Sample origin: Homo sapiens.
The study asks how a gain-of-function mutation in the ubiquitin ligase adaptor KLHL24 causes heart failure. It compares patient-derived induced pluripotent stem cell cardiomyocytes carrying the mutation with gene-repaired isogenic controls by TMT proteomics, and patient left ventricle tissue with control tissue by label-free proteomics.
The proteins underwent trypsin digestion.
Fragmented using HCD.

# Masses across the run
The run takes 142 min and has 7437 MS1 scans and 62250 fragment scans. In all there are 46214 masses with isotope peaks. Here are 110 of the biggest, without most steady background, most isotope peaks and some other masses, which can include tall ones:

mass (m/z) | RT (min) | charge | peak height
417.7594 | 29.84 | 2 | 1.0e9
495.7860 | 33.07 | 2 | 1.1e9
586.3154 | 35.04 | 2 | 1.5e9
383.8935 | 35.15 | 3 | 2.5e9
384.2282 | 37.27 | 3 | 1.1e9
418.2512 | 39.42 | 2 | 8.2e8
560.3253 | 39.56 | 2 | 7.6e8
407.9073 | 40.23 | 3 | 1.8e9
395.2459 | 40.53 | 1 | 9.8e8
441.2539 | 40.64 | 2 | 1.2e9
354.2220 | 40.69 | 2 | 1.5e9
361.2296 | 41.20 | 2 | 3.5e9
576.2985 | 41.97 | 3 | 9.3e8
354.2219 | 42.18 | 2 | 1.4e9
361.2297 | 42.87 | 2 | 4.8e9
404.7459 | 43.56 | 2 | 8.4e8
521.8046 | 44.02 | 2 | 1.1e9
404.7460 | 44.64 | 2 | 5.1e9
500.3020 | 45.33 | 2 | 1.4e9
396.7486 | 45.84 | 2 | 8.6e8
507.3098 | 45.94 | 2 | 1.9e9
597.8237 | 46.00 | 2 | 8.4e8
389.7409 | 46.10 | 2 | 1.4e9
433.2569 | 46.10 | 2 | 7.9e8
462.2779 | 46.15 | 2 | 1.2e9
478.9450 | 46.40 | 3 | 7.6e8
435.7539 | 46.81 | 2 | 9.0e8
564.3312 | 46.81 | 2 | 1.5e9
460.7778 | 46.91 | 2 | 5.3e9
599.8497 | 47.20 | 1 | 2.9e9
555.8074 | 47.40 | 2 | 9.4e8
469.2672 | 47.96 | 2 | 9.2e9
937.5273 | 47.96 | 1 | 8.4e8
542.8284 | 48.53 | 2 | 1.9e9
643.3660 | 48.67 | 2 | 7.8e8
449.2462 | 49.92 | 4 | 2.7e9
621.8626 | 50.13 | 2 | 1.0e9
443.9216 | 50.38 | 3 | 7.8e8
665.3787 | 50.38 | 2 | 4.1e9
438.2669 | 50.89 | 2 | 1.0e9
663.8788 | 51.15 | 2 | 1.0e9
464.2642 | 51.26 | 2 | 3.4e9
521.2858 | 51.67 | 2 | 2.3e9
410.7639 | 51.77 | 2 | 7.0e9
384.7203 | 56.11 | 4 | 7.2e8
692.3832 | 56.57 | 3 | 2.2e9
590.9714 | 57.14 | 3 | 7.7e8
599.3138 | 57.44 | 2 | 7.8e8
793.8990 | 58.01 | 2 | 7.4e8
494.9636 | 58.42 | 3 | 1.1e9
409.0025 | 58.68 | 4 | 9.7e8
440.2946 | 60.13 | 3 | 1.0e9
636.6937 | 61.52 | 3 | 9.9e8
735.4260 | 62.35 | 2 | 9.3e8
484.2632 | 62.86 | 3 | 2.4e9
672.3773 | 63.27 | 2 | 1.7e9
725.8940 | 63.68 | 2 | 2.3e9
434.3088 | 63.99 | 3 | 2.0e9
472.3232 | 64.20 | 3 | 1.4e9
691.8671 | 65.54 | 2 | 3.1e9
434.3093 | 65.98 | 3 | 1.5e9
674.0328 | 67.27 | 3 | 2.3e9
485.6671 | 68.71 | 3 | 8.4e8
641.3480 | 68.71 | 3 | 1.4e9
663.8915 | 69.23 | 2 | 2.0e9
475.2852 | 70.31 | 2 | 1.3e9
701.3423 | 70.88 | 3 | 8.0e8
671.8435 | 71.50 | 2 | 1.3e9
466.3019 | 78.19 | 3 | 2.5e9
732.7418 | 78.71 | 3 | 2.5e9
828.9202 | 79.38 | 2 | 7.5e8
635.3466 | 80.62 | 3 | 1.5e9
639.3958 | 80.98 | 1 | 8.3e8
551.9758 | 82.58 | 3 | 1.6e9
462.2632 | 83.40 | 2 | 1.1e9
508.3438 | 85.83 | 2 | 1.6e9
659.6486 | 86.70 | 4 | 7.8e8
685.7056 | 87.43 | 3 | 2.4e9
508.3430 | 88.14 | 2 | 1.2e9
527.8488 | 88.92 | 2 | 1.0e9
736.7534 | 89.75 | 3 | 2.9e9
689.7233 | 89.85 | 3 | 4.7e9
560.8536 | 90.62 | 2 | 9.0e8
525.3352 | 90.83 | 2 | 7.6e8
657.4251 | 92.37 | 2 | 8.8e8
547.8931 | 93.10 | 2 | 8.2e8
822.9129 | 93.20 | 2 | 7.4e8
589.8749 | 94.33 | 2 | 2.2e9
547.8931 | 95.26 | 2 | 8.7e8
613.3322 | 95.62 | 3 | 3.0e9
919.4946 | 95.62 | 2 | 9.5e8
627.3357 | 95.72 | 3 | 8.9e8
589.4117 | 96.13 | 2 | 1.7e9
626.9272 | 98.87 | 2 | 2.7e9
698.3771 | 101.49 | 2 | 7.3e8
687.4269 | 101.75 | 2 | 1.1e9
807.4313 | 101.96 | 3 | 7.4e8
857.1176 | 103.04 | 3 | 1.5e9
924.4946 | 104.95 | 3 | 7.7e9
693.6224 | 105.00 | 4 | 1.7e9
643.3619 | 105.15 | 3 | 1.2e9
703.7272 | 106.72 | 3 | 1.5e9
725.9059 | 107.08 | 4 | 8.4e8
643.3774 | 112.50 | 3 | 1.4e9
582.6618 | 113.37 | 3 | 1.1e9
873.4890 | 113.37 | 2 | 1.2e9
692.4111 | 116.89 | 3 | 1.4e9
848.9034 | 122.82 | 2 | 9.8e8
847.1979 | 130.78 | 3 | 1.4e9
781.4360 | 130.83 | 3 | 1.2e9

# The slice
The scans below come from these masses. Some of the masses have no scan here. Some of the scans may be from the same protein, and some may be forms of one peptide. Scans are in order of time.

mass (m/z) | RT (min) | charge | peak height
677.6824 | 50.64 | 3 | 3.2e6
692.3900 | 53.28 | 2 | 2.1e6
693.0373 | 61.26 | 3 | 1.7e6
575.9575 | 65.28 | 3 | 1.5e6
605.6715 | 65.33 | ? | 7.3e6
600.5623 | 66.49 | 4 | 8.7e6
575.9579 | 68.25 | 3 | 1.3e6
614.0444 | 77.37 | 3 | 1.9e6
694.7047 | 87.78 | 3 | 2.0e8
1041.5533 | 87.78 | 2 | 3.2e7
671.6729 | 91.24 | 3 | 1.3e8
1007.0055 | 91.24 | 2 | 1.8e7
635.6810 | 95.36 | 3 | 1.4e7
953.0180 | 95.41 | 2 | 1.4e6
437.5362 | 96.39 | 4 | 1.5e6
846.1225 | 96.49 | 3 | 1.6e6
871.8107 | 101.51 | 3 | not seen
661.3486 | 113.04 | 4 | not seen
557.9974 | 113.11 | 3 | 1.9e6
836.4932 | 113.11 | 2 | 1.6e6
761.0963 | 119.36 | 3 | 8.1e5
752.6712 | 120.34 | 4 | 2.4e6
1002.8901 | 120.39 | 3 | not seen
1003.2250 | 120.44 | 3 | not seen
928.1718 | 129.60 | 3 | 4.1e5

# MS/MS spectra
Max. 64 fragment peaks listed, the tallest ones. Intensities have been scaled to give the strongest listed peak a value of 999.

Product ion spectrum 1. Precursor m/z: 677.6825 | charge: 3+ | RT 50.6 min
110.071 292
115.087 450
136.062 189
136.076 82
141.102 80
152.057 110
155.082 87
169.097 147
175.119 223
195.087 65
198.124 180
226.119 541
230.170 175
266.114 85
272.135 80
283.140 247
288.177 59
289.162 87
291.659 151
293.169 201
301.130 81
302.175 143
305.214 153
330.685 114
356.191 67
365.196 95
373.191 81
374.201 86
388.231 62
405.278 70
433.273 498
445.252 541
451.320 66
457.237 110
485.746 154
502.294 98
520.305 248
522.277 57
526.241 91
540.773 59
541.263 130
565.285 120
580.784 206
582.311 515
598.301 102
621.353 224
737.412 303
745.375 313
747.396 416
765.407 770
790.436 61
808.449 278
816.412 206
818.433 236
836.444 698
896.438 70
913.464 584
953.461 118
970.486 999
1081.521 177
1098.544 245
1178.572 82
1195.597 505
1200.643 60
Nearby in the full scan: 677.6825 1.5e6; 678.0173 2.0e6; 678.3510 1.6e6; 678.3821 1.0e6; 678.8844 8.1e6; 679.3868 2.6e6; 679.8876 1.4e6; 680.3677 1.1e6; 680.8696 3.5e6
Fragment matches: y1+ +R = 175.119, y2+ +N = 289.162, y3+ +V = 388.231, y4+ +G = 445.252, y5+ +H = 582.311, y5++ = 291.659, y6+ +Y = 745.375, y6++ = 373.191, y7+ +A = 816.412, y8+ +P = 913.464, y8++ = 457.237, y9+ +G = 970.486, y9++ = 485.746, y10+ +Q = 1098.544, y11+ +P = 1195.597, y11++ = 598.301, b1+ +(tmtpro)-Q = 433.273, b2+ +S = 520.305, b3+ +T = 621.353, b5+ +GS = 765.407, b6+ +A = 836.444, y2-NH3+ = 272.135, y5-NH3+ = 565.285, y8-NH3+ = 896.438, y9-NH3+ = 953.461, y10-NH3+ = 1081.521, y10-NH3++ = 541.263, y11-NH3+ = 1178.572, b2-H2O+ = 502.294, b5-H2O+ = 747.396, b6-H2O+ = 818.433, a1+ = 405.278, a5+ = 737.412, a6+ = 808.449, int. AP-CO = 141.102, int. GP = 155.082, int. AP = 169.097, int. HG = 195.087, int. PQ-CO = 198.124, int. PQ = 226.119, int. PQG = 283.140, int. YH = 301.130, int. PAYHG = 526.241, imm. H = 110.071, imm. Y = 136.076, tag ion = 305.214
Call: (tmtpro)-QSTGSAPQGPAYHGVNR - 99%

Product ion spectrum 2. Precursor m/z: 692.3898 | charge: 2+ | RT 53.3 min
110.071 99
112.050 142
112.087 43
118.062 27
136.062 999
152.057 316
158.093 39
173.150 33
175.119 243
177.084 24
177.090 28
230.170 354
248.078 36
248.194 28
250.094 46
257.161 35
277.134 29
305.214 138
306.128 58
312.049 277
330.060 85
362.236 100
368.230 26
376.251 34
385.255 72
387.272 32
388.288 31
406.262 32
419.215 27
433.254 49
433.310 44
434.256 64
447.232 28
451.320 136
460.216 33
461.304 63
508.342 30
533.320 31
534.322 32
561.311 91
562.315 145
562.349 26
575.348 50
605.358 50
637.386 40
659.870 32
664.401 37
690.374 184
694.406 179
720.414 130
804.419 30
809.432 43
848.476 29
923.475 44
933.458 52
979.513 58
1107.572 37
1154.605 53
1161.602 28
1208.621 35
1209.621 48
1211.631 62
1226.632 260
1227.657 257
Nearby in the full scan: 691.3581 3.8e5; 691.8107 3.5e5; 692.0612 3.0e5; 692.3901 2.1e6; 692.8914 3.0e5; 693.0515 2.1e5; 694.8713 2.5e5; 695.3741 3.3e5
Fragment matches: y1+ +K(tmtpro) = 451.320, y3+ +GE = 637.386, y4+ +G = 694.406, y5+ +N(deam) = 809.432, y6+ +N = 923.475, b1+ +(tmtpro)-G = 362.236, b2+ +V = 461.304, b3+ +N = 575.348, b4+ +N(deam) = 690.374, b6+ +GG = 804.419, b7+ +E = 933.458, y2-H2O+ = 562.349, a2+ = 433.310, tag ion = 305.214
Call: (tmtpro)-GVNN(deam)GGEK(tmtpro) - 99%

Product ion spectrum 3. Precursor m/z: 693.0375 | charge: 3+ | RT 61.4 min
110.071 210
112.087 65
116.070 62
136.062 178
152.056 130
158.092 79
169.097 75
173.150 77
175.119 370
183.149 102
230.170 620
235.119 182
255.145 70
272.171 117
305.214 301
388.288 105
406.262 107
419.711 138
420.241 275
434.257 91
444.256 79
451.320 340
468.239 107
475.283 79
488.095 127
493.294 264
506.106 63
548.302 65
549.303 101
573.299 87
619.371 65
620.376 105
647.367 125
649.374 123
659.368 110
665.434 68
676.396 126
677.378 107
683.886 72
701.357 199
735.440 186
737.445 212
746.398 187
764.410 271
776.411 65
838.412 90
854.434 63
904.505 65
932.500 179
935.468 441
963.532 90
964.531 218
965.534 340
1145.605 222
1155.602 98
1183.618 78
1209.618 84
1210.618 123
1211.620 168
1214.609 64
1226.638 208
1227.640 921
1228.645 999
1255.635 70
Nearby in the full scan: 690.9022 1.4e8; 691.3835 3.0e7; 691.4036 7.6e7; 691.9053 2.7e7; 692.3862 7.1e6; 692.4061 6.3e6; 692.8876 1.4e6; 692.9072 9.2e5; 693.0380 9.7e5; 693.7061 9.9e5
Fragment matches: y1+ +R = 175.119, y2+ +P = 272.171, y4+ +AT = 444.256, y5+ +E = 573.299, y6+ +Q = 701.357, y7+ +H = 838.412, y7++ = 419.711, y8+ +P = 935.468, y8++ = 468.239, y10+ +PL = 1145.605, b1+ +(tmtpro)-T = 406.262, b2+ +S = 493.294, b4+ +PS = 677.378, b5+ +S = 764.410, b7+ +PA = 932.500, y1-NH3+ = 158.092, y2-NH3+ = 255.145, b2-H2O+ = 475.283, b4-H2O+ = 659.368, b5-H2O+ = 746.398, a7+ = 904.505, imm. H = 110.071, imm. R-NH3 = 112.087, tag ion = 305.214
Call: (tmtpro)-TSPSSPAPLPHQEATPR - 99%

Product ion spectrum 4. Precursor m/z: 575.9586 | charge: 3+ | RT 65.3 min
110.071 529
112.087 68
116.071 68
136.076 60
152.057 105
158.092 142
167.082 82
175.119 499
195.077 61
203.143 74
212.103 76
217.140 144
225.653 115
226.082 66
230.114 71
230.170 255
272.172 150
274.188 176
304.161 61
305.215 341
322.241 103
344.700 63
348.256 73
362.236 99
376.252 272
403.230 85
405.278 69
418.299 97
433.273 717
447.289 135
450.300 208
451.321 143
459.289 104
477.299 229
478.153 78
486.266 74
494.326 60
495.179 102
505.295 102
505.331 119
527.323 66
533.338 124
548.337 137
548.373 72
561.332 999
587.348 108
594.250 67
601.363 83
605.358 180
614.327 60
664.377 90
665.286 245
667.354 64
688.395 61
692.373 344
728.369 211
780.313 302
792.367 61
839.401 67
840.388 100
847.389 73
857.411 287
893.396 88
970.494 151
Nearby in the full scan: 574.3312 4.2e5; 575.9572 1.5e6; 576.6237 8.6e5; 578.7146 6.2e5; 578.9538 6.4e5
Fragment matches: y1+ +R = 175.119, y2+ +V = 274.188, y3+ +E = 403.230, y6+ +NQM(ox) = 792.367, b1+ +(tmtpro)-Q = 433.273, b2+ +Q = 561.332, b3+ +M = 692.373, y1-NH3+ = 158.092, y4-CH4SO+ = 486.266, y5-CH4SO+ = 614.327, y6-CH4SO+ = 728.369, y7-CH4SO+ = 857.411, y8-CH4SO+ = 970.494, a1+ = 405.278, a2+ = 533.338, a3+ = 664.377, imm. R-NH3 = 112.087, tag ion = 305.215
Call: (tmtpro)-QQMLENQM(ox)EVR - 99%

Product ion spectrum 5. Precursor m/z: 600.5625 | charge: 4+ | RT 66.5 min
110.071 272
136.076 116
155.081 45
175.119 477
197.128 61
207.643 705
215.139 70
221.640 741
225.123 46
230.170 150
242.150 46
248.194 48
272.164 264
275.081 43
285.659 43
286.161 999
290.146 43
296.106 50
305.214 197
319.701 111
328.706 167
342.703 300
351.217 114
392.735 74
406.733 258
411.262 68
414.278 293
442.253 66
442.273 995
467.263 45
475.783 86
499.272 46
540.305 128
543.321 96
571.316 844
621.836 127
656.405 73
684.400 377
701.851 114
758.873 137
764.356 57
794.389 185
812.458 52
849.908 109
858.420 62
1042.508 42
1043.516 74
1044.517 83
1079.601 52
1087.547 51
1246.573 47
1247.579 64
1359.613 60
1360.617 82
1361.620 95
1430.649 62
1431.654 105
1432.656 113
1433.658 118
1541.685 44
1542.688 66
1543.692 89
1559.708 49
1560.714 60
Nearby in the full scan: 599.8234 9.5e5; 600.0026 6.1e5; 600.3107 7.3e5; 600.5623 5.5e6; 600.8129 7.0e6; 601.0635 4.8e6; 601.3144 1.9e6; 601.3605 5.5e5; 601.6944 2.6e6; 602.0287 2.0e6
Fragment matches: y1+ +R = 175.119, y2+ +D = 290.146, y4++ +VK(tmtpro) = 411.262, y5++ +E = 475.783, y6+ +E = 1079.601, y6++ = 540.305, y7++ +Y = 621.836, y8++ +C(cam) = 701.851, y9++ +N = 758.873, y10++ +A = 794.389, y11++ +Q = 858.420, b1+ +(tmtpro)-H = 442.273, b1++ = 221.640, b2+ +E = 571.316, b2++ = 286.161, b3+ +L = 684.400, b3++ = 342.703, b4+ +Q = 812.458, b4++ = 406.733, b5++ +A = 442.253, b6++ +N = 499.272, y11-NH3++ = 849.908, b9-H2O+ = 1431.654, b9-NH3+ = 1432.656, b10-H2O+ = 1560.714, a1+ = 414.278, a2+ = 543.321, a3+ = 656.405, int. LQ = 242.150, int. NC(cam) = 275.081, imm. H = 110.071, imm. Y = 136.076, tag ion = 305.214, b9-NH3+ 13C = 1433.658
Call: (tmtpro)-HELQANC(cam)YEEVK(tmtpro)DR - 99%

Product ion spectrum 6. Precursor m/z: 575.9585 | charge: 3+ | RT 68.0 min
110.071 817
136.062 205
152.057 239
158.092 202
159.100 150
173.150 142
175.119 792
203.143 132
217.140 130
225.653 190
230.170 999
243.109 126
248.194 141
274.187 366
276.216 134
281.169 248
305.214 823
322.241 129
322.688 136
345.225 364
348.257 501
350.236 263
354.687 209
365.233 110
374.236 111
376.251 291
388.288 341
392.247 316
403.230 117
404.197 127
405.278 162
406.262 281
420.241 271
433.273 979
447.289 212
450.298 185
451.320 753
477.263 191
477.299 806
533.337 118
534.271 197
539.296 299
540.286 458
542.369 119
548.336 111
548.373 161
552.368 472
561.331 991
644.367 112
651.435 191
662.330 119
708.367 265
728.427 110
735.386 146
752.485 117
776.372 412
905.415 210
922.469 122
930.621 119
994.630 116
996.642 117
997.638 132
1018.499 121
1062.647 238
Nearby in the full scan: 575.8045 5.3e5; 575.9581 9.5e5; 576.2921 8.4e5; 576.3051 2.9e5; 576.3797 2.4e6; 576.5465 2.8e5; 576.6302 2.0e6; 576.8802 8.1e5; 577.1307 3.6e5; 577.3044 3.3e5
Same precursor as scan 4, but 3 min later. A modification may sit on another residue here, which would move the fragments between the two sites. Recurring here: that scan's b1+, b2+, y1+, y2+ and y3+.
Fragment matches: y1+ +R = 175.119, y2+ +V = 274.187, y3+ +E = 403.230, y4+ +M = 534.271, y5+ +Q = 662.330, y6+ +N = 776.372, y7+ +E = 905.415, y8+ +L = 1018.499, b1+ +(tmtpro)-Q = 433.273, b2+ +Q = 561.331, b3+ +M(ox) = 708.367, y1-NH3+ = 158.092, b3-CH4SO+ = 644.367, a1+ = 405.278, a2+ = 533.337, tag ion = 305.214
Call: (tmtpro)-QQM(ox)LENQMEVR - 99%

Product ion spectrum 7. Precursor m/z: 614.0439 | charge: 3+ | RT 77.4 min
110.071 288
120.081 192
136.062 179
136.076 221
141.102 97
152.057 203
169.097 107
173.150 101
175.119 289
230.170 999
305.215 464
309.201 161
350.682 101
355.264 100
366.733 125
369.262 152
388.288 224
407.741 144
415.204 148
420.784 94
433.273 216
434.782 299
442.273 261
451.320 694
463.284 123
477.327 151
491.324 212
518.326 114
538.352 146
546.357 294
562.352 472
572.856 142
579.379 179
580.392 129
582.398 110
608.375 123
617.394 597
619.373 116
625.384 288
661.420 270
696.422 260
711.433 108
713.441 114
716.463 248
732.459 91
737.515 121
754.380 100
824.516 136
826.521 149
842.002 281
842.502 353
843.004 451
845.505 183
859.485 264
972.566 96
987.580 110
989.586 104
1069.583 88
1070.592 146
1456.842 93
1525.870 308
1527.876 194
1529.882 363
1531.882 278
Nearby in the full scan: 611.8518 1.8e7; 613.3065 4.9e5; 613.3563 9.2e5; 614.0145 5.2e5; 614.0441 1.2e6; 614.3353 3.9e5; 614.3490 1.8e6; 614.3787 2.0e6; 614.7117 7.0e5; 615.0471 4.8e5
Fragment matches: y1+ +K(tmtpro) = 451.320, y2+ +S = 538.352, y3+ +S = 625.384, y4+ +A = 696.422, y5+ +Y = 859.485, y6+ +I = 972.566, b1+ +(tmtpro)-K(tmtpro) = 737.515, b1++ = 369.262, b2++ +M = 434.782, b3++ +I = 491.324, b4++ +Y = 572.856, b5++ +A = 608.375, imm. Y = 136.076, tag ion = 305.215
Call: (tmtpro)-K(tmtpro)MIYASSK(tmtpro) - 99%

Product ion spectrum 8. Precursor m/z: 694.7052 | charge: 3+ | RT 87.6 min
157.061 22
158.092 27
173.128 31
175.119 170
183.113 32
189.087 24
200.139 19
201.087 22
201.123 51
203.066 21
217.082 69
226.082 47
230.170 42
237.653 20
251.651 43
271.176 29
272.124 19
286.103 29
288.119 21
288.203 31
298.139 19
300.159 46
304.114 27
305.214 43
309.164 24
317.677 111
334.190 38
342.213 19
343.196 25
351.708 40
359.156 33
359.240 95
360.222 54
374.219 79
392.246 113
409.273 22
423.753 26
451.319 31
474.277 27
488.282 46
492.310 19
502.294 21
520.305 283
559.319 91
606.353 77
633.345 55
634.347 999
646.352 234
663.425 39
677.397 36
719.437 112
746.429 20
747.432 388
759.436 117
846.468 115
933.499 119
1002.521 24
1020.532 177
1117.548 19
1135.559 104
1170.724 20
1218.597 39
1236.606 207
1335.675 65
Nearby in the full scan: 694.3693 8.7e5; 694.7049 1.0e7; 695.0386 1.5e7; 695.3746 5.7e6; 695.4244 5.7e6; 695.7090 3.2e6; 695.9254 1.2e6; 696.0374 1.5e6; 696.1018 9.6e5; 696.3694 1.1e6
Fragment matches: y1+ +R = 175.119, y2+ +I = 288.203, y3+ +A = 359.240, y4+ +E = 488.282, y5+ +A = 559.319, y6+ +S = 646.352, y7+ +L = 759.436, y8+ +S = 846.468, y9+ +S = 933.499, y10+ +S = 1020.532, y11+ +D = 1135.559, y12+ +T = 1236.606, y13+ +V = 1335.675, b1+ +(tmtpro)-S = 392.246, b2+ +Q = 520.305, b3+ +N = 634.347, b4+ +I = 747.432, y1-NH3+ = 158.092, y2-NH3+ = 271.176, y3-NH3+ = 342.213, y10-H2O+ = 1002.521, y11-H2O+ = 1117.548, y12-H2O+ = 1218.597, b2-H2O+ = 502.294, a2+ = 492.310, a3+ = 606.353, a4+ = 719.437, int. VT-CO = 173.128, int. VT-H2O = 183.113, int. TD-CO = 189.087, int. AE = 201.087, int. VT = 201.123, int. DS = 203.066, int. TD = 217.082, int. AEA = 272.124, int. TDS-H2O = 286.103, int. SAE = 288.119, int. TDS = 304.114, int. SAEA = 359.156, tag ion = 305.214
Call: (tmtpro)-SQNIVTDSSSLSAEAIR - 99%

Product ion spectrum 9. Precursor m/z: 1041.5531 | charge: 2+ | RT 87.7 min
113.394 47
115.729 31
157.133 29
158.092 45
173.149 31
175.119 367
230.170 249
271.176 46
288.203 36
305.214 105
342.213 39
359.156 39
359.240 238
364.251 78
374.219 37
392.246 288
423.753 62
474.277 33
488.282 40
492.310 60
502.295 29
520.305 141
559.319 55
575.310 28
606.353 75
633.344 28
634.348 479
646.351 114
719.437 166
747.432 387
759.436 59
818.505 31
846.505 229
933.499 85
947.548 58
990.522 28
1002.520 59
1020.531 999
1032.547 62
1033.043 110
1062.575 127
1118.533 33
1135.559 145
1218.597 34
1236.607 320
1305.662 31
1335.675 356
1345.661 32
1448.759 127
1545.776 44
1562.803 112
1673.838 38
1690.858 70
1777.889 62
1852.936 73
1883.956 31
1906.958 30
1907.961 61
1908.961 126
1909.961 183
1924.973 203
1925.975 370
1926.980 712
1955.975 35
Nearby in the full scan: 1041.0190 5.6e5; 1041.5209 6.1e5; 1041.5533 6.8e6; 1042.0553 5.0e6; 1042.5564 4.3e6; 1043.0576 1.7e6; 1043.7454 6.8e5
The same neutral mass as scan 8, at another charge and at about the same time. Recurring here: scan 8's y5+, y6+, y7+, y9+, y10+, y11+, y12+ and y13+.
Fragment matches: y1+ +R = 175.119, y2+ +I = 288.203, y3+ +A = 359.240, y4+ +E = 488.282, y5+ +A = 559.319, y6+ +S = 646.351, y7+ +L = 759.436, y9+ +SS = 933.499, y10+ +S = 1020.531, y11+ +D = 1135.559, y12+ +T = 1236.607, y13+ +V = 1335.675, y14+ +I = 1448.759, y15+ +N = 1562.803, y16+ +Q = 1690.858, b1+ +(tmtpro)-S = 392.246, b2+ +Q = 520.305, b3+ +N = 634.348, b4+ +I = 747.432, b5+ +V = 846.505, b6+ +T = 947.548, b7+ +D = 1062.575, y1-NH3+ = 158.092, y2-NH3+ = 271.176, y3-NH3+ = 342.213, y10-H2O+ = 1002.520, y11-NH3+ = 1118.533, y12-H2O+ = 1218.597, y15-NH3+ = 1545.776, y16-NH3+ = 1673.838, b2-H2O+ = 502.295, b10-H2O+ = 1305.662, b15-NH3+ = 1777.889, a1+ = 364.251, a2+ = 492.310, a3+ = 606.353, a4+ = 719.437, a5+ = 818.505, precursor-H2O++ = 1032.547, precursor-NH3++ = 1033.043, int. SAEA = 359.156, tag ion = 305.214
Call: (tmtpro)-SQNIVTDSSSLSAEAIR - 99%

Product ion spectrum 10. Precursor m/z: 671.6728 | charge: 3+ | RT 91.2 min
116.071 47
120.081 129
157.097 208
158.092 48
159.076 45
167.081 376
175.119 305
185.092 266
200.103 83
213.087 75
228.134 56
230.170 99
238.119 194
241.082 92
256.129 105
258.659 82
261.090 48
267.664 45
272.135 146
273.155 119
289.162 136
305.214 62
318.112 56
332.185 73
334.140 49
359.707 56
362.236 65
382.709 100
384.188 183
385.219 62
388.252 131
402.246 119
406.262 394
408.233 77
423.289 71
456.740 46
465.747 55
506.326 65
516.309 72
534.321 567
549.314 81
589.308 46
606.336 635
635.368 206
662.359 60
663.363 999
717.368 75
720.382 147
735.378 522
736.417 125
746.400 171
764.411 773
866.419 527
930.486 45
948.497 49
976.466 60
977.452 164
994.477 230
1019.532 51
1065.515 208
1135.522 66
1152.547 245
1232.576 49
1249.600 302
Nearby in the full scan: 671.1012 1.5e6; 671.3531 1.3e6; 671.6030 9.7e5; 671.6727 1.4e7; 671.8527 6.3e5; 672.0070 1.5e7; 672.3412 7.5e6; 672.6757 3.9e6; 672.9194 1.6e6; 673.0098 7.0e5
Fragment matches: y1+ +R = 175.119, y2+ +N = 289.162, y3+ +L = 402.246, y4+ +F = 549.314, y5+ +G = 606.336, y6+ +E = 735.378, y7+ +M = 866.419, y8+ +Q = 994.477, y9+ +A = 1065.515, y10+ +S = 1152.547, y11+ +P = 1249.600, b1+ +(tmtpro)-T = 406.262, b2+ +Q = 534.321, b3+ +E = 663.363, b4+ +T = 764.411, b6+ +PS = 948.497, b7+ +A = 1019.532, y1-NH3+ = 158.092, y2-NH3+ = 272.135, y3-NH3+ = 385.219, y5-NH3+ = 589.308, y6-H2O+ = 717.368, y8-H2O+ = 976.466, y8-NH3+ = 977.452, y10-NH3+ = 1135.522, y11-NH3+ = 1232.576, b2-H2O+ = 516.309, b4-H2O+ = 746.400, b6-H2O+ = 930.486, a2+ = 506.326, a3+ = 635.368, a4+ = 736.417, int. PS-CO = 157.097, int. SA = 159.076, int. PS-H2O = 167.081, int. PS = 185.092, int. AQ = 200.103, int. LN = 228.134, int. PSA-H2O = 238.119, int. PSA = 256.129, int. ME = 261.090, int. MEG = 318.112, int. EGF = 334.140, int. PSAQ = 384.188, imm. F = 120.081, tag ion = 305.214
Call: (tmtpro)-TQETPSAQMEGFLNR - 99%

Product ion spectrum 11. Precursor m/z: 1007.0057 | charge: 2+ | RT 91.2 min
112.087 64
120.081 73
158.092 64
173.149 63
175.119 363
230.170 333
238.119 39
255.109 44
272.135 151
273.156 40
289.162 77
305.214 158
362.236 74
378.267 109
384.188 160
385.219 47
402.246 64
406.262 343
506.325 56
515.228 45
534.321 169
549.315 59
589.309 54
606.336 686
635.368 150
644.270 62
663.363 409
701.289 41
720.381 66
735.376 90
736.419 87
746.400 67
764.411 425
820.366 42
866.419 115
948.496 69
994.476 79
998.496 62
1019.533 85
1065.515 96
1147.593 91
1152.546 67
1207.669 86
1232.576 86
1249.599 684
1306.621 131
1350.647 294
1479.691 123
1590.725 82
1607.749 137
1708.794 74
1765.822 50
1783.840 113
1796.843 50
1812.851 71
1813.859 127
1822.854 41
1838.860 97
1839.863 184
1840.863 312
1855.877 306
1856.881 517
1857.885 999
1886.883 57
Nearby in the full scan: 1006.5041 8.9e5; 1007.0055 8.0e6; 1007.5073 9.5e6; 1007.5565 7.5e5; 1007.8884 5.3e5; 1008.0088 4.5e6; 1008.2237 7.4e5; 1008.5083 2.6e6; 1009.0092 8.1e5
Same neutral mass as scan 10, in a different charge state and at about the same time. Shared peaks include scan 10's y4+, y5+, y6+, y7+, y8+, y9+, y10+ and y11+.
Fragment matches: y1+ +R = 175.119, y2+ +N = 289.162, y3+ +L = 402.246, y4+ +F = 549.315, y5+ +G = 606.336, y6+ +E = 735.376, y7+ +M = 866.419, y8+ +Q = 994.476, y9+ +A = 1065.515, y10+ +S = 1152.546, y11+ +P = 1249.599, y12+ +T = 1350.647, y13+ +E = 1479.691, y14+ +Q = 1607.749, b1+ +(tmtpro)-T = 406.262, b2+ +Q = 534.321, b3+ +E = 663.363, b4+ +T = 764.411, b6+ +PS = 948.496, b7+ +A = 1019.533, b8+ +Q = 1147.593, y1-NH3+ = 158.092, y2-NH3+ = 272.135, y3-NH3+ = 385.219, y5-NH3+ = 589.309, y11-NH3+ = 1232.576, y14-NH3+ = 1590.725, b4-H2O+ = 746.400, a1+ = 378.267, a2+ = 506.325, a3+ = 635.368, a4+ = 736.419, precursor-NH3++ = 998.496, int. PSAQ = 384.188, int. PSAQM = 515.228, int. PSAQME = 644.270, imm. R-NH3 = 112.087, imm. F = 120.081, tag ion = 305.214
Call: (tmtpro)-TQETPSAQMEGFLNR - 99%

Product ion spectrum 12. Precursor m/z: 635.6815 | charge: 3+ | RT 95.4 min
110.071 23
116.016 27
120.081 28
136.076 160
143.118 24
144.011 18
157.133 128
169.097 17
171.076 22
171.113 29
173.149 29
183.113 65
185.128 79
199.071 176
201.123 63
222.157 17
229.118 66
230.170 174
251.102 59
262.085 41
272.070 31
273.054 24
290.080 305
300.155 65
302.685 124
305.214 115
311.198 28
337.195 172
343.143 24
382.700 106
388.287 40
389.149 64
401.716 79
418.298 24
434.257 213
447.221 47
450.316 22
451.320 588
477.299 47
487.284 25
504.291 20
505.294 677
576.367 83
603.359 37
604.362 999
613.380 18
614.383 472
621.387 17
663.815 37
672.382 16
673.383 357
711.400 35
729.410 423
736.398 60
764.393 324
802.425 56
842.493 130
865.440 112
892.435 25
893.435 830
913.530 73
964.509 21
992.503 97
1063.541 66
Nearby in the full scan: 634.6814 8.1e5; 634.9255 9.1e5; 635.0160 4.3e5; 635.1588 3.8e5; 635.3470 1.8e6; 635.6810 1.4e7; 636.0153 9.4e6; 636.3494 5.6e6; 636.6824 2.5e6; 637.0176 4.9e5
Fragment matches: y1+ +K(tmtpro) = 451.320, y2+ +Y = 614.383, y3+ +D = 729.410, y4+ +L = 842.493, y5+ +A = 913.530, y10++ = 736.398, b1+ +(tmtpro)-E = 434.257, b2+ +A = 505.294, b3+ +V = 604.362, b4+ +C(cam) = 764.393, b5+ +E = 893.435, b6+ +V = 992.503, b7+ +A = 1063.541, y3-H2O+ = 711.400, b2-H2O+ = 487.284, a2+ = 477.299, a3+ = 576.367, a5+ = 865.440, a6+ = 964.509, int. AV-CO = 143.118, int. AL-CO = 157.133, int. AV = 171.113, int. AL = 185.128, int. EV-CO = 201.123, int. EV = 229.118, int. C(cam)E-CO = 262.085, int. C(cam)E-H2O = 272.070, int. C(cam)E = 290.080, int. EVA = 300.155, int. VC(cam)E = 389.149, imm. Y = 136.076, tag ion = 305.214
Call: (tmtpro)-EAVC(cam)EVALDYK(tmtpro) - 99%

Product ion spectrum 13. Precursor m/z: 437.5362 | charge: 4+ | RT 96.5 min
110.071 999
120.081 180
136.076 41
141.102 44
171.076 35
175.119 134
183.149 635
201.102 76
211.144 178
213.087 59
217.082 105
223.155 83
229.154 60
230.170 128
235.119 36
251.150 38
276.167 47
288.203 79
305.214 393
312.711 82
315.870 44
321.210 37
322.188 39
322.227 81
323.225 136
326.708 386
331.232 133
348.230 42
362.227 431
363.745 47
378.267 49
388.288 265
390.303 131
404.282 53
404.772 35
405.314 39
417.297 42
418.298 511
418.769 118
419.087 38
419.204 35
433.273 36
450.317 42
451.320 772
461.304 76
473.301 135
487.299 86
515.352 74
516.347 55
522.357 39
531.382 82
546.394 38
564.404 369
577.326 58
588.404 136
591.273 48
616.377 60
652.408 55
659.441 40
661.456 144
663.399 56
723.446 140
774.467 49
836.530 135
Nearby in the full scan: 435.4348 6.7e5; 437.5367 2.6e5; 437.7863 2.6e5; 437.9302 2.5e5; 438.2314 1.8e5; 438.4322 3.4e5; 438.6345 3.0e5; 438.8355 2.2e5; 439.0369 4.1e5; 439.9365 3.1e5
Fragment matches: y1+ +K(tmtpro) = 451.320, y2+ +L = 564.404, y3+ +P = 661.456, y3++ = 331.232, b1+ +(tmtpro)-L = 418.298, b2+ +P = 515.352, b3+ +H = 652.408, b3++ = 326.708, b4+ +A = 723.446, b4++ = 362.227, b5+ +L = 836.530, b5++ = 418.769, b6++ +H = 487.299, y2-H2O+ = 546.394, a1+ = 390.303, int. IP-CO = 183.149, int. IP = 211.144, int. LH-CO = 223.155, int. PH = 235.119, int. LH = 251.150, int. HAL = 322.188, imm. H = 110.071, tag ion = 305.214
Call: (tmtpro)-LPHALHIPLK(tmtpro) - 99%

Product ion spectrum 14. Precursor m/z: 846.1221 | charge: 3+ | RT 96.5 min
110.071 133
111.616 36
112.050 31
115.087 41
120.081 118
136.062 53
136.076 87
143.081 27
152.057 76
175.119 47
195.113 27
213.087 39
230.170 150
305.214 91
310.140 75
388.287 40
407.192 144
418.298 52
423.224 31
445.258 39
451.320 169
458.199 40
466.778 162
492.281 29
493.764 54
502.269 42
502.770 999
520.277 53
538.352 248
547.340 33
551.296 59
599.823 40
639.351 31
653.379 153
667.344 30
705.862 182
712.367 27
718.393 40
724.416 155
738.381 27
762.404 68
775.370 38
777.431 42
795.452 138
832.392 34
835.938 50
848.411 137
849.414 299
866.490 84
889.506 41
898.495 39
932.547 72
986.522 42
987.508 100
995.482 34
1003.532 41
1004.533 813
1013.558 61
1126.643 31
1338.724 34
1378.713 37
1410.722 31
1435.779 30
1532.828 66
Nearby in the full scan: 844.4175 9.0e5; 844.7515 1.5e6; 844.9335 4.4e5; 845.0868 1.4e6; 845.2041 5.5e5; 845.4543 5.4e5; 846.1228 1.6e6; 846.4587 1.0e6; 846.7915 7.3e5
Fragment matches: y1+ +K(tmtpro) = 451.320, y2+ +S = 538.352, y3+ +D = 653.379, y4+ +A = 724.416, y5+ +A = 795.452, y6+ +A = 866.490, y7+ +F = 1013.558, y8+ +I = 1126.643, y10+ +PD = 1338.724, y11+ +P = 1435.779, y11++ = 718.393, y12+ +P = 1532.828, b1+ +(tmtpro)-I = 418.298, b2+ +E = 547.340, b5+ +RGE = 889.506, b5++ = 445.258, b6+ +D = 1004.533, b6++ = 502.770, b7++ +P = 551.296, b8++ +P = 599.823, b10+ +PD = 1410.722, b10++ = 705.862, b11++ +I = 762.404, b12++ +F = 835.938, b6-H2O+ = 986.522, b6-NH3+ = 987.508, b6-H2O++ = 493.764, int. AA-CO = 115.087, int. AA = 143.081, int. PP = 195.113, int. DP = 213.087, int. DPP = 310.140, int. DPPP = 407.192, int. PPDI = 423.224, int. RGED = 458.199, int. PPPDI = 520.277, int. PPPDIF = 667.344, imm. F = 120.081, tag ion = 305.214
Call: (tmtpro)-IERGEDPPPDIFAAADSK(tmtpro) - 99%

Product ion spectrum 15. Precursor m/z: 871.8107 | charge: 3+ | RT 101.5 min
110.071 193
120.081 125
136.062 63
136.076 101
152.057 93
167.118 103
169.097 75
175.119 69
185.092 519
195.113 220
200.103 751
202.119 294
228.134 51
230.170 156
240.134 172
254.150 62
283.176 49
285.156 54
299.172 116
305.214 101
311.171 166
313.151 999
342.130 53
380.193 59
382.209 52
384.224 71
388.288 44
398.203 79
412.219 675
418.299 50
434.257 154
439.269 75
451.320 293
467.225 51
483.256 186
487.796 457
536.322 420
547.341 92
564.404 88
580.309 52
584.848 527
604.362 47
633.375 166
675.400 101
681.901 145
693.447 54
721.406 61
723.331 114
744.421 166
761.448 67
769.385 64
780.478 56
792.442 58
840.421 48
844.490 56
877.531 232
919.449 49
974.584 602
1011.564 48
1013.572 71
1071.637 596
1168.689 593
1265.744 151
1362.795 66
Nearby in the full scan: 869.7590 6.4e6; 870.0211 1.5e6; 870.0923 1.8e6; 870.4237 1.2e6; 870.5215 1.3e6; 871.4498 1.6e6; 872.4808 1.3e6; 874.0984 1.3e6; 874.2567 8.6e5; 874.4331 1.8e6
Fragment matches: y1+ +K(tmtpro) = 451.320, y2+ +L = 564.404, y3+ +E = 693.447, y4+ +S = 780.478, y5+ +P = 877.531, y5++ = 439.269, y6+ +P = 974.584, y6++ = 487.796, y7+ +P = 1071.637, y7++ = 536.322, y8+ +P = 1168.689, y8++ = 584.848, y9+ +P = 1265.744, y9++ = 633.375, y10+ +P = 1362.795, y10++ = 681.901, b2+ +(ac)-AA = 185.092, b3+ +Q = 313.151, b4+ +V = 412.219, b5+ +A = 483.256, b6+ +P = 580.309, a3+ = 285.156, a4+ = 384.224, int. PP-CO = 167.118, int. AP = 169.097, int. PP = 195.113, int. AQ = 200.103, int. QV = 228.134, int. APA = 240.134, int. AQV = 299.172, int. APAA = 311.171, int. LGNP = 382.209, int. PAAAS = 398.203, tag ion = 305.214
Call: (ac)-AAQVAPAAASSLGNPPPPPPSELK(tmtpro) - 99%

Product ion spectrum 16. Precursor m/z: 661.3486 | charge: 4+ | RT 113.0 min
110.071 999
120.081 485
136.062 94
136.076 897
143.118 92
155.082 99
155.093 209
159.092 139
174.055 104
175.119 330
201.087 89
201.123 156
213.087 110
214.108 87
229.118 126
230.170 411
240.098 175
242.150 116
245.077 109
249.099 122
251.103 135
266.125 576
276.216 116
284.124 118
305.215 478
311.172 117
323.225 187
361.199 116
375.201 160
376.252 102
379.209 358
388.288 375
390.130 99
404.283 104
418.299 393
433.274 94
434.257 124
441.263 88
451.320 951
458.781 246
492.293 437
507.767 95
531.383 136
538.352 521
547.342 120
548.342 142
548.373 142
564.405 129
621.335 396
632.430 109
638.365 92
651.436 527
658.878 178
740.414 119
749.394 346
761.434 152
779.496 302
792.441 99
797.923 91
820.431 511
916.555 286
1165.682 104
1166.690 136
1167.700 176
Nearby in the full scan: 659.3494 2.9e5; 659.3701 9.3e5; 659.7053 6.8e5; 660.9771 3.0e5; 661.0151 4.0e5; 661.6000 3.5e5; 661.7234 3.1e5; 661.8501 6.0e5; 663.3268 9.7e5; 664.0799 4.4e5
Fragment matches: y1+ +K(tmtpro) = 451.320, y2+ +S = 538.352, y3+ +L = 651.436, y4+ +Q = 779.496, y5+ +H = 916.555, y5++ = 458.781, y9++ = 658.878, y10++ +Y = 740.414, y11++ +D = 797.923, b2+ +HQ = 266.125, b3+ +I = 379.209, b4+ +L = 492.293, b5+ +E = 621.335, b5++ = 311.172, b6+ +Q = 749.394, b6++ = 375.201, b7+ +A = 820.431, b2-NH3+ = 249.099, b3-H2O+ = 361.199, a7+ = 792.441, int. AE = 201.087, int. TV = 201.123, int. VE = 229.118, int. QI = 242.150, int. ED = 245.077, imm. H = 110.071, imm. Y = 136.076, tag ion = 305.215
Call: HQILEQAVEDYAETVHQLSK(tmtpro) - 99%

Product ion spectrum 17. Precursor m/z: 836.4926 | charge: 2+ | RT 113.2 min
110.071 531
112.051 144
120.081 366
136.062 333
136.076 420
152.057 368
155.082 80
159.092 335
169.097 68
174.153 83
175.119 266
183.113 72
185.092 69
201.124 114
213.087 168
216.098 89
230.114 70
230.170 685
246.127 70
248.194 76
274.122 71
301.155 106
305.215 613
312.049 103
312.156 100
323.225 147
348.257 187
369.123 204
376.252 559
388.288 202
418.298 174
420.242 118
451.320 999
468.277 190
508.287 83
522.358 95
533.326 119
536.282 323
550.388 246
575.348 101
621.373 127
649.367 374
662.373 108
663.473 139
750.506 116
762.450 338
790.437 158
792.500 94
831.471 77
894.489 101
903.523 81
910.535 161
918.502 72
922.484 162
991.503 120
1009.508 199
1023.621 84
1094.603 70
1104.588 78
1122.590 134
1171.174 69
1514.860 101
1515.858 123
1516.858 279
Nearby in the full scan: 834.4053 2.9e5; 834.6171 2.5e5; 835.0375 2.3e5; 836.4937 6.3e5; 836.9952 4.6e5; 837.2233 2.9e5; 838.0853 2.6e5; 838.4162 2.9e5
Fragment matches: y1+ +K(tmtpro) = 451.320, y2+ +V = 550.388, y3+ +L = 663.473, y4+ +S = 750.506, y5+ +C(cam) = 910.535, y6+ +L = 1023.621, b1+ +(tmtpro)-A = 376.252, b2+ +C(cam) = 536.282, b3+ +L = 649.367, b4+ +L = 762.450, b5+ +C(cam) = 922.484, b6+ +S = 1009.508, b7+ +L = 1122.590, b6-H2O+ = 991.503, b7-H2O+ = 1104.588, a1+ = 348.257, a2+ = 508.287, a3+ = 621.373, a5+ = 894.489, a7+ = 1094.603, tag ion = 305.215
Call: (tmtpro)-AC(cam)LLC(cam)SLVK(tmtpro) - 99%

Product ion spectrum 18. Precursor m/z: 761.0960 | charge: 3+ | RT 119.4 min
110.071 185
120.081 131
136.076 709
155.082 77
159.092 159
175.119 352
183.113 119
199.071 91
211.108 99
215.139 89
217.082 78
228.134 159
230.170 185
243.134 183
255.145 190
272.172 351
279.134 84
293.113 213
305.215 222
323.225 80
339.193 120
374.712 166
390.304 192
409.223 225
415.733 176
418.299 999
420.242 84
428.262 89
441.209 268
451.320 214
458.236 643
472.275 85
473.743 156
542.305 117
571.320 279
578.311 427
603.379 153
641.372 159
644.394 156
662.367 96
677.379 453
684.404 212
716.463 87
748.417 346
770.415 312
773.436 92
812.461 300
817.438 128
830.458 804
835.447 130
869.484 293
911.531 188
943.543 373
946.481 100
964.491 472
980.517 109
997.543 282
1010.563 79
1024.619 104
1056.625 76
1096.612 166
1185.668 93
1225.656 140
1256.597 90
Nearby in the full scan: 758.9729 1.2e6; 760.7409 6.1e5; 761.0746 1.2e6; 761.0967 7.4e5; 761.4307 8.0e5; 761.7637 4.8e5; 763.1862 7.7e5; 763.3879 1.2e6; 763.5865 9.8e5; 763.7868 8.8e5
Fragment matches: y1+ +R = 175.119, y2+ +P = 272.172, y4+ +GV = 428.262, y5+ +N = 542.305, y6+ +V = 641.372, y7+ +E = 770.415, y8+ +V = 869.484, y9+ +Q = 997.543, y10+ +V = 1096.612, y11+ +E = 1225.656, b1+ +(tmtpro)-I = 418.299, b3+ +PE = 644.394, b4+ +E = 773.436, b5+ +G = 830.458, b6+ +L = 943.543, b7+ +L = 1056.625, b8+ +E = 1185.668, y2-NH3+ = 255.145, y9-NH3+ = 980.517, a1+ = 390.304, int. LE-CO = 215.139, int. VQ = 228.134, int. LE = 243.134, tag ion = 305.215
Call: (tmtpro)-IPEEGLLEVQVEVNGVPR - 99%
Further peaks fit a co-eluting peptide: (tmtpro)-DSAVASEYELVQLLPGER, 3+, precursor 760.74. Ions: y4+ = 458.236, y5+ = 571.320, b3+ = 578.311, b4+ = 677.379, y6+ = 684.404, b5+ = 748.417, y7+ = 812.461, b6+ = 835.447, y8+ = 911.531, b7+ = 964.491, y9+ = 1024.619, b9+ = 1256.597

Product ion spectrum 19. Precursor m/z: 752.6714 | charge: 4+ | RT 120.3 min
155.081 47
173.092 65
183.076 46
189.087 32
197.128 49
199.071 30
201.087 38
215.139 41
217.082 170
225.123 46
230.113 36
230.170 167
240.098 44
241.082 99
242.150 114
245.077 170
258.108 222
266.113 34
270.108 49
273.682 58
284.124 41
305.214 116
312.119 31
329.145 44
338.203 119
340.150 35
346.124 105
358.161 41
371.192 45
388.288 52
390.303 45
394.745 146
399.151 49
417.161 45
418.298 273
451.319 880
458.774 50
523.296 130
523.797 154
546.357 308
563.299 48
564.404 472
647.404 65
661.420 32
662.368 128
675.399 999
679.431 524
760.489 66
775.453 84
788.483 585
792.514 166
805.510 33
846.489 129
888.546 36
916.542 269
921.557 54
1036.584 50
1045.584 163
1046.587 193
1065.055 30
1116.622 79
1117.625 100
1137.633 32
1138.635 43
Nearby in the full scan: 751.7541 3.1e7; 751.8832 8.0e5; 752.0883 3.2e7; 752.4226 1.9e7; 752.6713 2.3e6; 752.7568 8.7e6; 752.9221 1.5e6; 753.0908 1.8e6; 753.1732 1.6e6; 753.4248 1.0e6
Fragment matches: y1+ +K(tmtpro) = 451.319, y2+ +L = 564.404, b2+ +(tmtpro)-EE = 563.299, b3+ +V = 662.368, b4+ +L = 775.453, b5+ +A = 846.489, b16++ = 1065.055, int. QAE = 329.145, int. AEVA = 371.192, tag ion = 305.214
Call: (tmtpro)-EEVLALQAEVAQREEELNSLK(tmtpro) as its M+1 isotope - 90%

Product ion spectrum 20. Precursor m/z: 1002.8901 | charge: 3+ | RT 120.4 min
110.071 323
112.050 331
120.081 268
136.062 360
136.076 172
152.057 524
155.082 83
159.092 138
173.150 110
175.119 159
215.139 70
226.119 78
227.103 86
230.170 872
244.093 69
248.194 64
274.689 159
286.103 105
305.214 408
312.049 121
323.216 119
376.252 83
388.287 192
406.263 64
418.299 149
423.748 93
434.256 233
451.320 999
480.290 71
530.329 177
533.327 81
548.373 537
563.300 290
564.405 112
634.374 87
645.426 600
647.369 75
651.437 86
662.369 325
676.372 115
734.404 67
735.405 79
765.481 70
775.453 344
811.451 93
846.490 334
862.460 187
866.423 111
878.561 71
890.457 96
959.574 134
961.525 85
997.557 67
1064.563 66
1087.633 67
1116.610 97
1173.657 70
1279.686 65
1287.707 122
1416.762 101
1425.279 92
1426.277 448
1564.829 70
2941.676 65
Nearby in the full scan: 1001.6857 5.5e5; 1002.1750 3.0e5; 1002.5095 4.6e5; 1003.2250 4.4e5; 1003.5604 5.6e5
Fragment matches: y1+ +K(tmtpro) = 451.320, y2+ +L = 564.405, y3+ +S = 651.437, y4+ +N = 765.481, y5+ +L = 878.561, y17++ = 1116.610, b1+ +(tmtpro)-E = 434.256, b2+ +E = 563.300, b3+ +V = 662.369, b4+ +L = 775.453, b5+ +A = 846.490, b6+ +L = 959.574, b7+ +Q = 1087.633, b9+ +AE = 1287.707, a1+ = 406.263, a3+ = 634.374, tag ion = 305.214
Call: (tmtpro)-EEVLALQAEVAQREEELNSLK(tmtpro) - 99%

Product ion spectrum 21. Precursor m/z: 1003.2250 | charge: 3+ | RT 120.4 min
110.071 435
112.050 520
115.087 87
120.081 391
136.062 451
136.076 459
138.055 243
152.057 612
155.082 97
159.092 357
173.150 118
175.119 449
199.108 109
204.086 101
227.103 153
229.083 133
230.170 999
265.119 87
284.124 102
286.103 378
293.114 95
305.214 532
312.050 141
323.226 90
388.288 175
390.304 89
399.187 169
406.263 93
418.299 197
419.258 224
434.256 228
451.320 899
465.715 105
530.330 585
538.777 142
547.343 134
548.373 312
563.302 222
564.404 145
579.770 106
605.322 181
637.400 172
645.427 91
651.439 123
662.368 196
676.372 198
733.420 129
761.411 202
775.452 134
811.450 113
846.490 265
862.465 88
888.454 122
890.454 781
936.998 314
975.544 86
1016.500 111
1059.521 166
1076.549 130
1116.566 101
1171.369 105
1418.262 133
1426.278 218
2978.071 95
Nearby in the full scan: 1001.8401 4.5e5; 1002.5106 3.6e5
Fragment matches: y1+ +K(tmtpro) = 451.320, y2+ +L = 564.404, y3+ +S = 651.439, b1+ +(tmtpro)-E = 434.256, b2+ +E = 563.302, b3+ +V = 662.368, b4+ +L = 775.452, b5+ +A = 846.490, a1+ = 406.263, tag ion = 305.214
Call: (tmtpro)-EEVLALQAEVAQREEELNSLK(tmtpro) as its M+1 isotope - 85%

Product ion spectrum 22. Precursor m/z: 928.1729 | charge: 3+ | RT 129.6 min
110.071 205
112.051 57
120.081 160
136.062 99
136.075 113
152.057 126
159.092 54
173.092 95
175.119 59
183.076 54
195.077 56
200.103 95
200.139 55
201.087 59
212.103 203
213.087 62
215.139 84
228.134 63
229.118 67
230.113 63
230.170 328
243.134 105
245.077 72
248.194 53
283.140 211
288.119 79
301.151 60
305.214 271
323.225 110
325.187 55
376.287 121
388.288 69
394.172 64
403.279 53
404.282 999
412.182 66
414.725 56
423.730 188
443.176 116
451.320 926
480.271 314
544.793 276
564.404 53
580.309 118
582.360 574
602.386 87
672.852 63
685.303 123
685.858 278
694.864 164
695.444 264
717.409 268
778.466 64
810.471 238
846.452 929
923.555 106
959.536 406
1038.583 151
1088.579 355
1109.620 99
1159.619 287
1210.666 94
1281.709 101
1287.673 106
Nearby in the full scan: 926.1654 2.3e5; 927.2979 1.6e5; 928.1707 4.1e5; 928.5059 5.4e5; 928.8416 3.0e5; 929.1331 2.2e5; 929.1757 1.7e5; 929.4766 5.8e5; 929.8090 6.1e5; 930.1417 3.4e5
Fragment matches: y1+ +K(tmtpro) = 451.320, y2+ +M = 582.360, y3+ +L = 695.444, y4+ +D = 810.471, y5+ +L = 923.555, y6+ +D = 1038.583, y7+ +A = 1109.620, y8+ +T = 1210.666, y9+ +A = 1281.709, b1+ +(tmtpro)-V = 404.282, b3+ +PT = 602.386, b4+ +D = 717.409, b5+ +E = 846.452, b6+ +I = 959.536, b7+ +E = 1088.579, b8+ +A = 1159.619, b9+ +Q = 1287.673, a1+ = 376.287, int. AT = 173.092, int. EA-H2O = 183.076, int. AQ = 200.103, int. EA = 201.087, int. QT-H2O = 212.103, int. TL = 215.139, int. DL = 229.118, int. QT = 230.113, int. EI = 243.134, int. DE = 245.077, int. AQT-H2O = 283.140, int. TAD = 288.119, int. AQT = 301.151, int. PTDE = 443.176, int. PTDEIE = 685.303, tag ion = 305.214
Call: (tmtpro)-VPTDEIEAQTLATADLDLMK(tmtpro) - 99%

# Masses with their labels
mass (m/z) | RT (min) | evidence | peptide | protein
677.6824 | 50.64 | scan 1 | (tmtpro)-QSTGSAPQGPAYHGVNR | ARID1A
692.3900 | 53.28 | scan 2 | (tmtpro)-GVNN(deam)GGEK(tmtpro) | PBDC1
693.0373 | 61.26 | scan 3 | (tmtpro)-TSPSSPAPLPHQEATPR | SLC4A2
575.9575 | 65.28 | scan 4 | (tmtpro)-QQMLENQM(ox)EVR | SPTBN1
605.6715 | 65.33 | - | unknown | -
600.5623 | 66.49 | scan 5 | (tmtpro)-HELQANC(cam)YEEVK(tmtpro)DR | CFL1
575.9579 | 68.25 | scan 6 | (tmtpro)-QQM(ox)LENQMEVR | SPTBN1
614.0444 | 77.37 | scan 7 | (tmtpro)-K(tmtpro)MIYASSK(tmtpro) | CFL1 (or a close relative)
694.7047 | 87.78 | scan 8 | (tmtpro)-SQNIVTDSSSLSAEAIR | SPTBN1
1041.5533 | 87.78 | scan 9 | (tmtpro)-SQNIVTDSSSLSAEAIR | SPTBN1
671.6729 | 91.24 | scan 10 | (tmtpro)-TQETPSAQMEGFLNR | SPTBN1
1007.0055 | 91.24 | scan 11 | (tmtpro)-TQETPSAQMEGFLNR | SPTBN1
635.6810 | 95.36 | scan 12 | (tmtpro)-EAVC(cam)EVALDYK(tmtpro) | SPTBN1
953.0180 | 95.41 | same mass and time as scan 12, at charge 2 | (tmtpro)-EAVC(cam)EVALDYK(tmtpro) | SPTBN1
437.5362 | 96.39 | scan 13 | (tmtpro)-LPHALHIPLK(tmtpro) | MOCS3
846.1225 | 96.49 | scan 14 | (tmtpro)-IERGEDPPPDIFAAADSK(tmtpro) | ARID1A
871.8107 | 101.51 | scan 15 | (ac)-AAQVAPAAASSLGNPPPPPPSELK(tmtpro) | ARID1A
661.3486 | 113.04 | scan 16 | HQILEQAVEDYAETVHQLSK(tmtpro) | SPTBN1
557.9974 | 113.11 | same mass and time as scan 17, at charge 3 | (tmtpro)-AC(cam)LLC(cam)SLVK(tmtpro) | SUPT4H1
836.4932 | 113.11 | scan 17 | (tmtpro)-AC(cam)LLC(cam)SLVK(tmtpro) | SUPT4H1
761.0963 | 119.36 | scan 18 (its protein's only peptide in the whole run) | (tmtpro)-IPEEGLLEVQVEVNGVPR | LOXL4 (rests on one peptide)
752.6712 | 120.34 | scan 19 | (tmtpro)-EEVLALQAEVAQREEELNSLK(tmtpro) as its M+1 isotope | MOCS3
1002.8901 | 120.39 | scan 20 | (tmtpro)-EEVLALQAEVAQREEELNSLK(tmtpro) | MOCS3
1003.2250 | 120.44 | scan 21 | (tmtpro)-EEVLALQAEVAQREEELNSLK(tmtpro) as its M+1 isotope | MOCS3
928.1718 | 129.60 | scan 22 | (tmtpro)-VPTDEIEAQTLATADLDLMK(tmtpro) | SLC4A2

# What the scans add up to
- Scans 1, 14 and 15: 3 peptides of AT-rich interactive domain-containing protein 1A (ARID1A, O14497). These scans cover residues 2-25, 1107-1124 and 1512-1528 of its 2285 residues.
- Scans 3 and 22: 2 peptides of Anion exchange protein 2 (SLC4A2, P04920). These scans cover residues 169-185 and 255-274 of its 1241 residues.
- Scans 4, 6, 8, 9, 10, 11, 12 and 16: 5 peptides of Spectrin beta chain, non-erythrocytic 1 (SPTBN1, Q01082). These scans cover residues 1422-1432, 1548-1564, 1634-1653, 2192-2206 and 2259-2269 of its 2364 residues.
- Scans 5 and 7: 2 peptides of Cofilin-1 (CFL1, P23528). These scans cover residues 114-121 and 133-146 of its 166 residues. 1 of the peptides could also come from a close relative.
- Scans 13, 19, 20 and 21: 2 peptides of Adenylyltransferase and sulfurtransferase MOCS3 (MOCS3, O95396). These scans cover residues 5-25 and 367-376 of its 460 residues.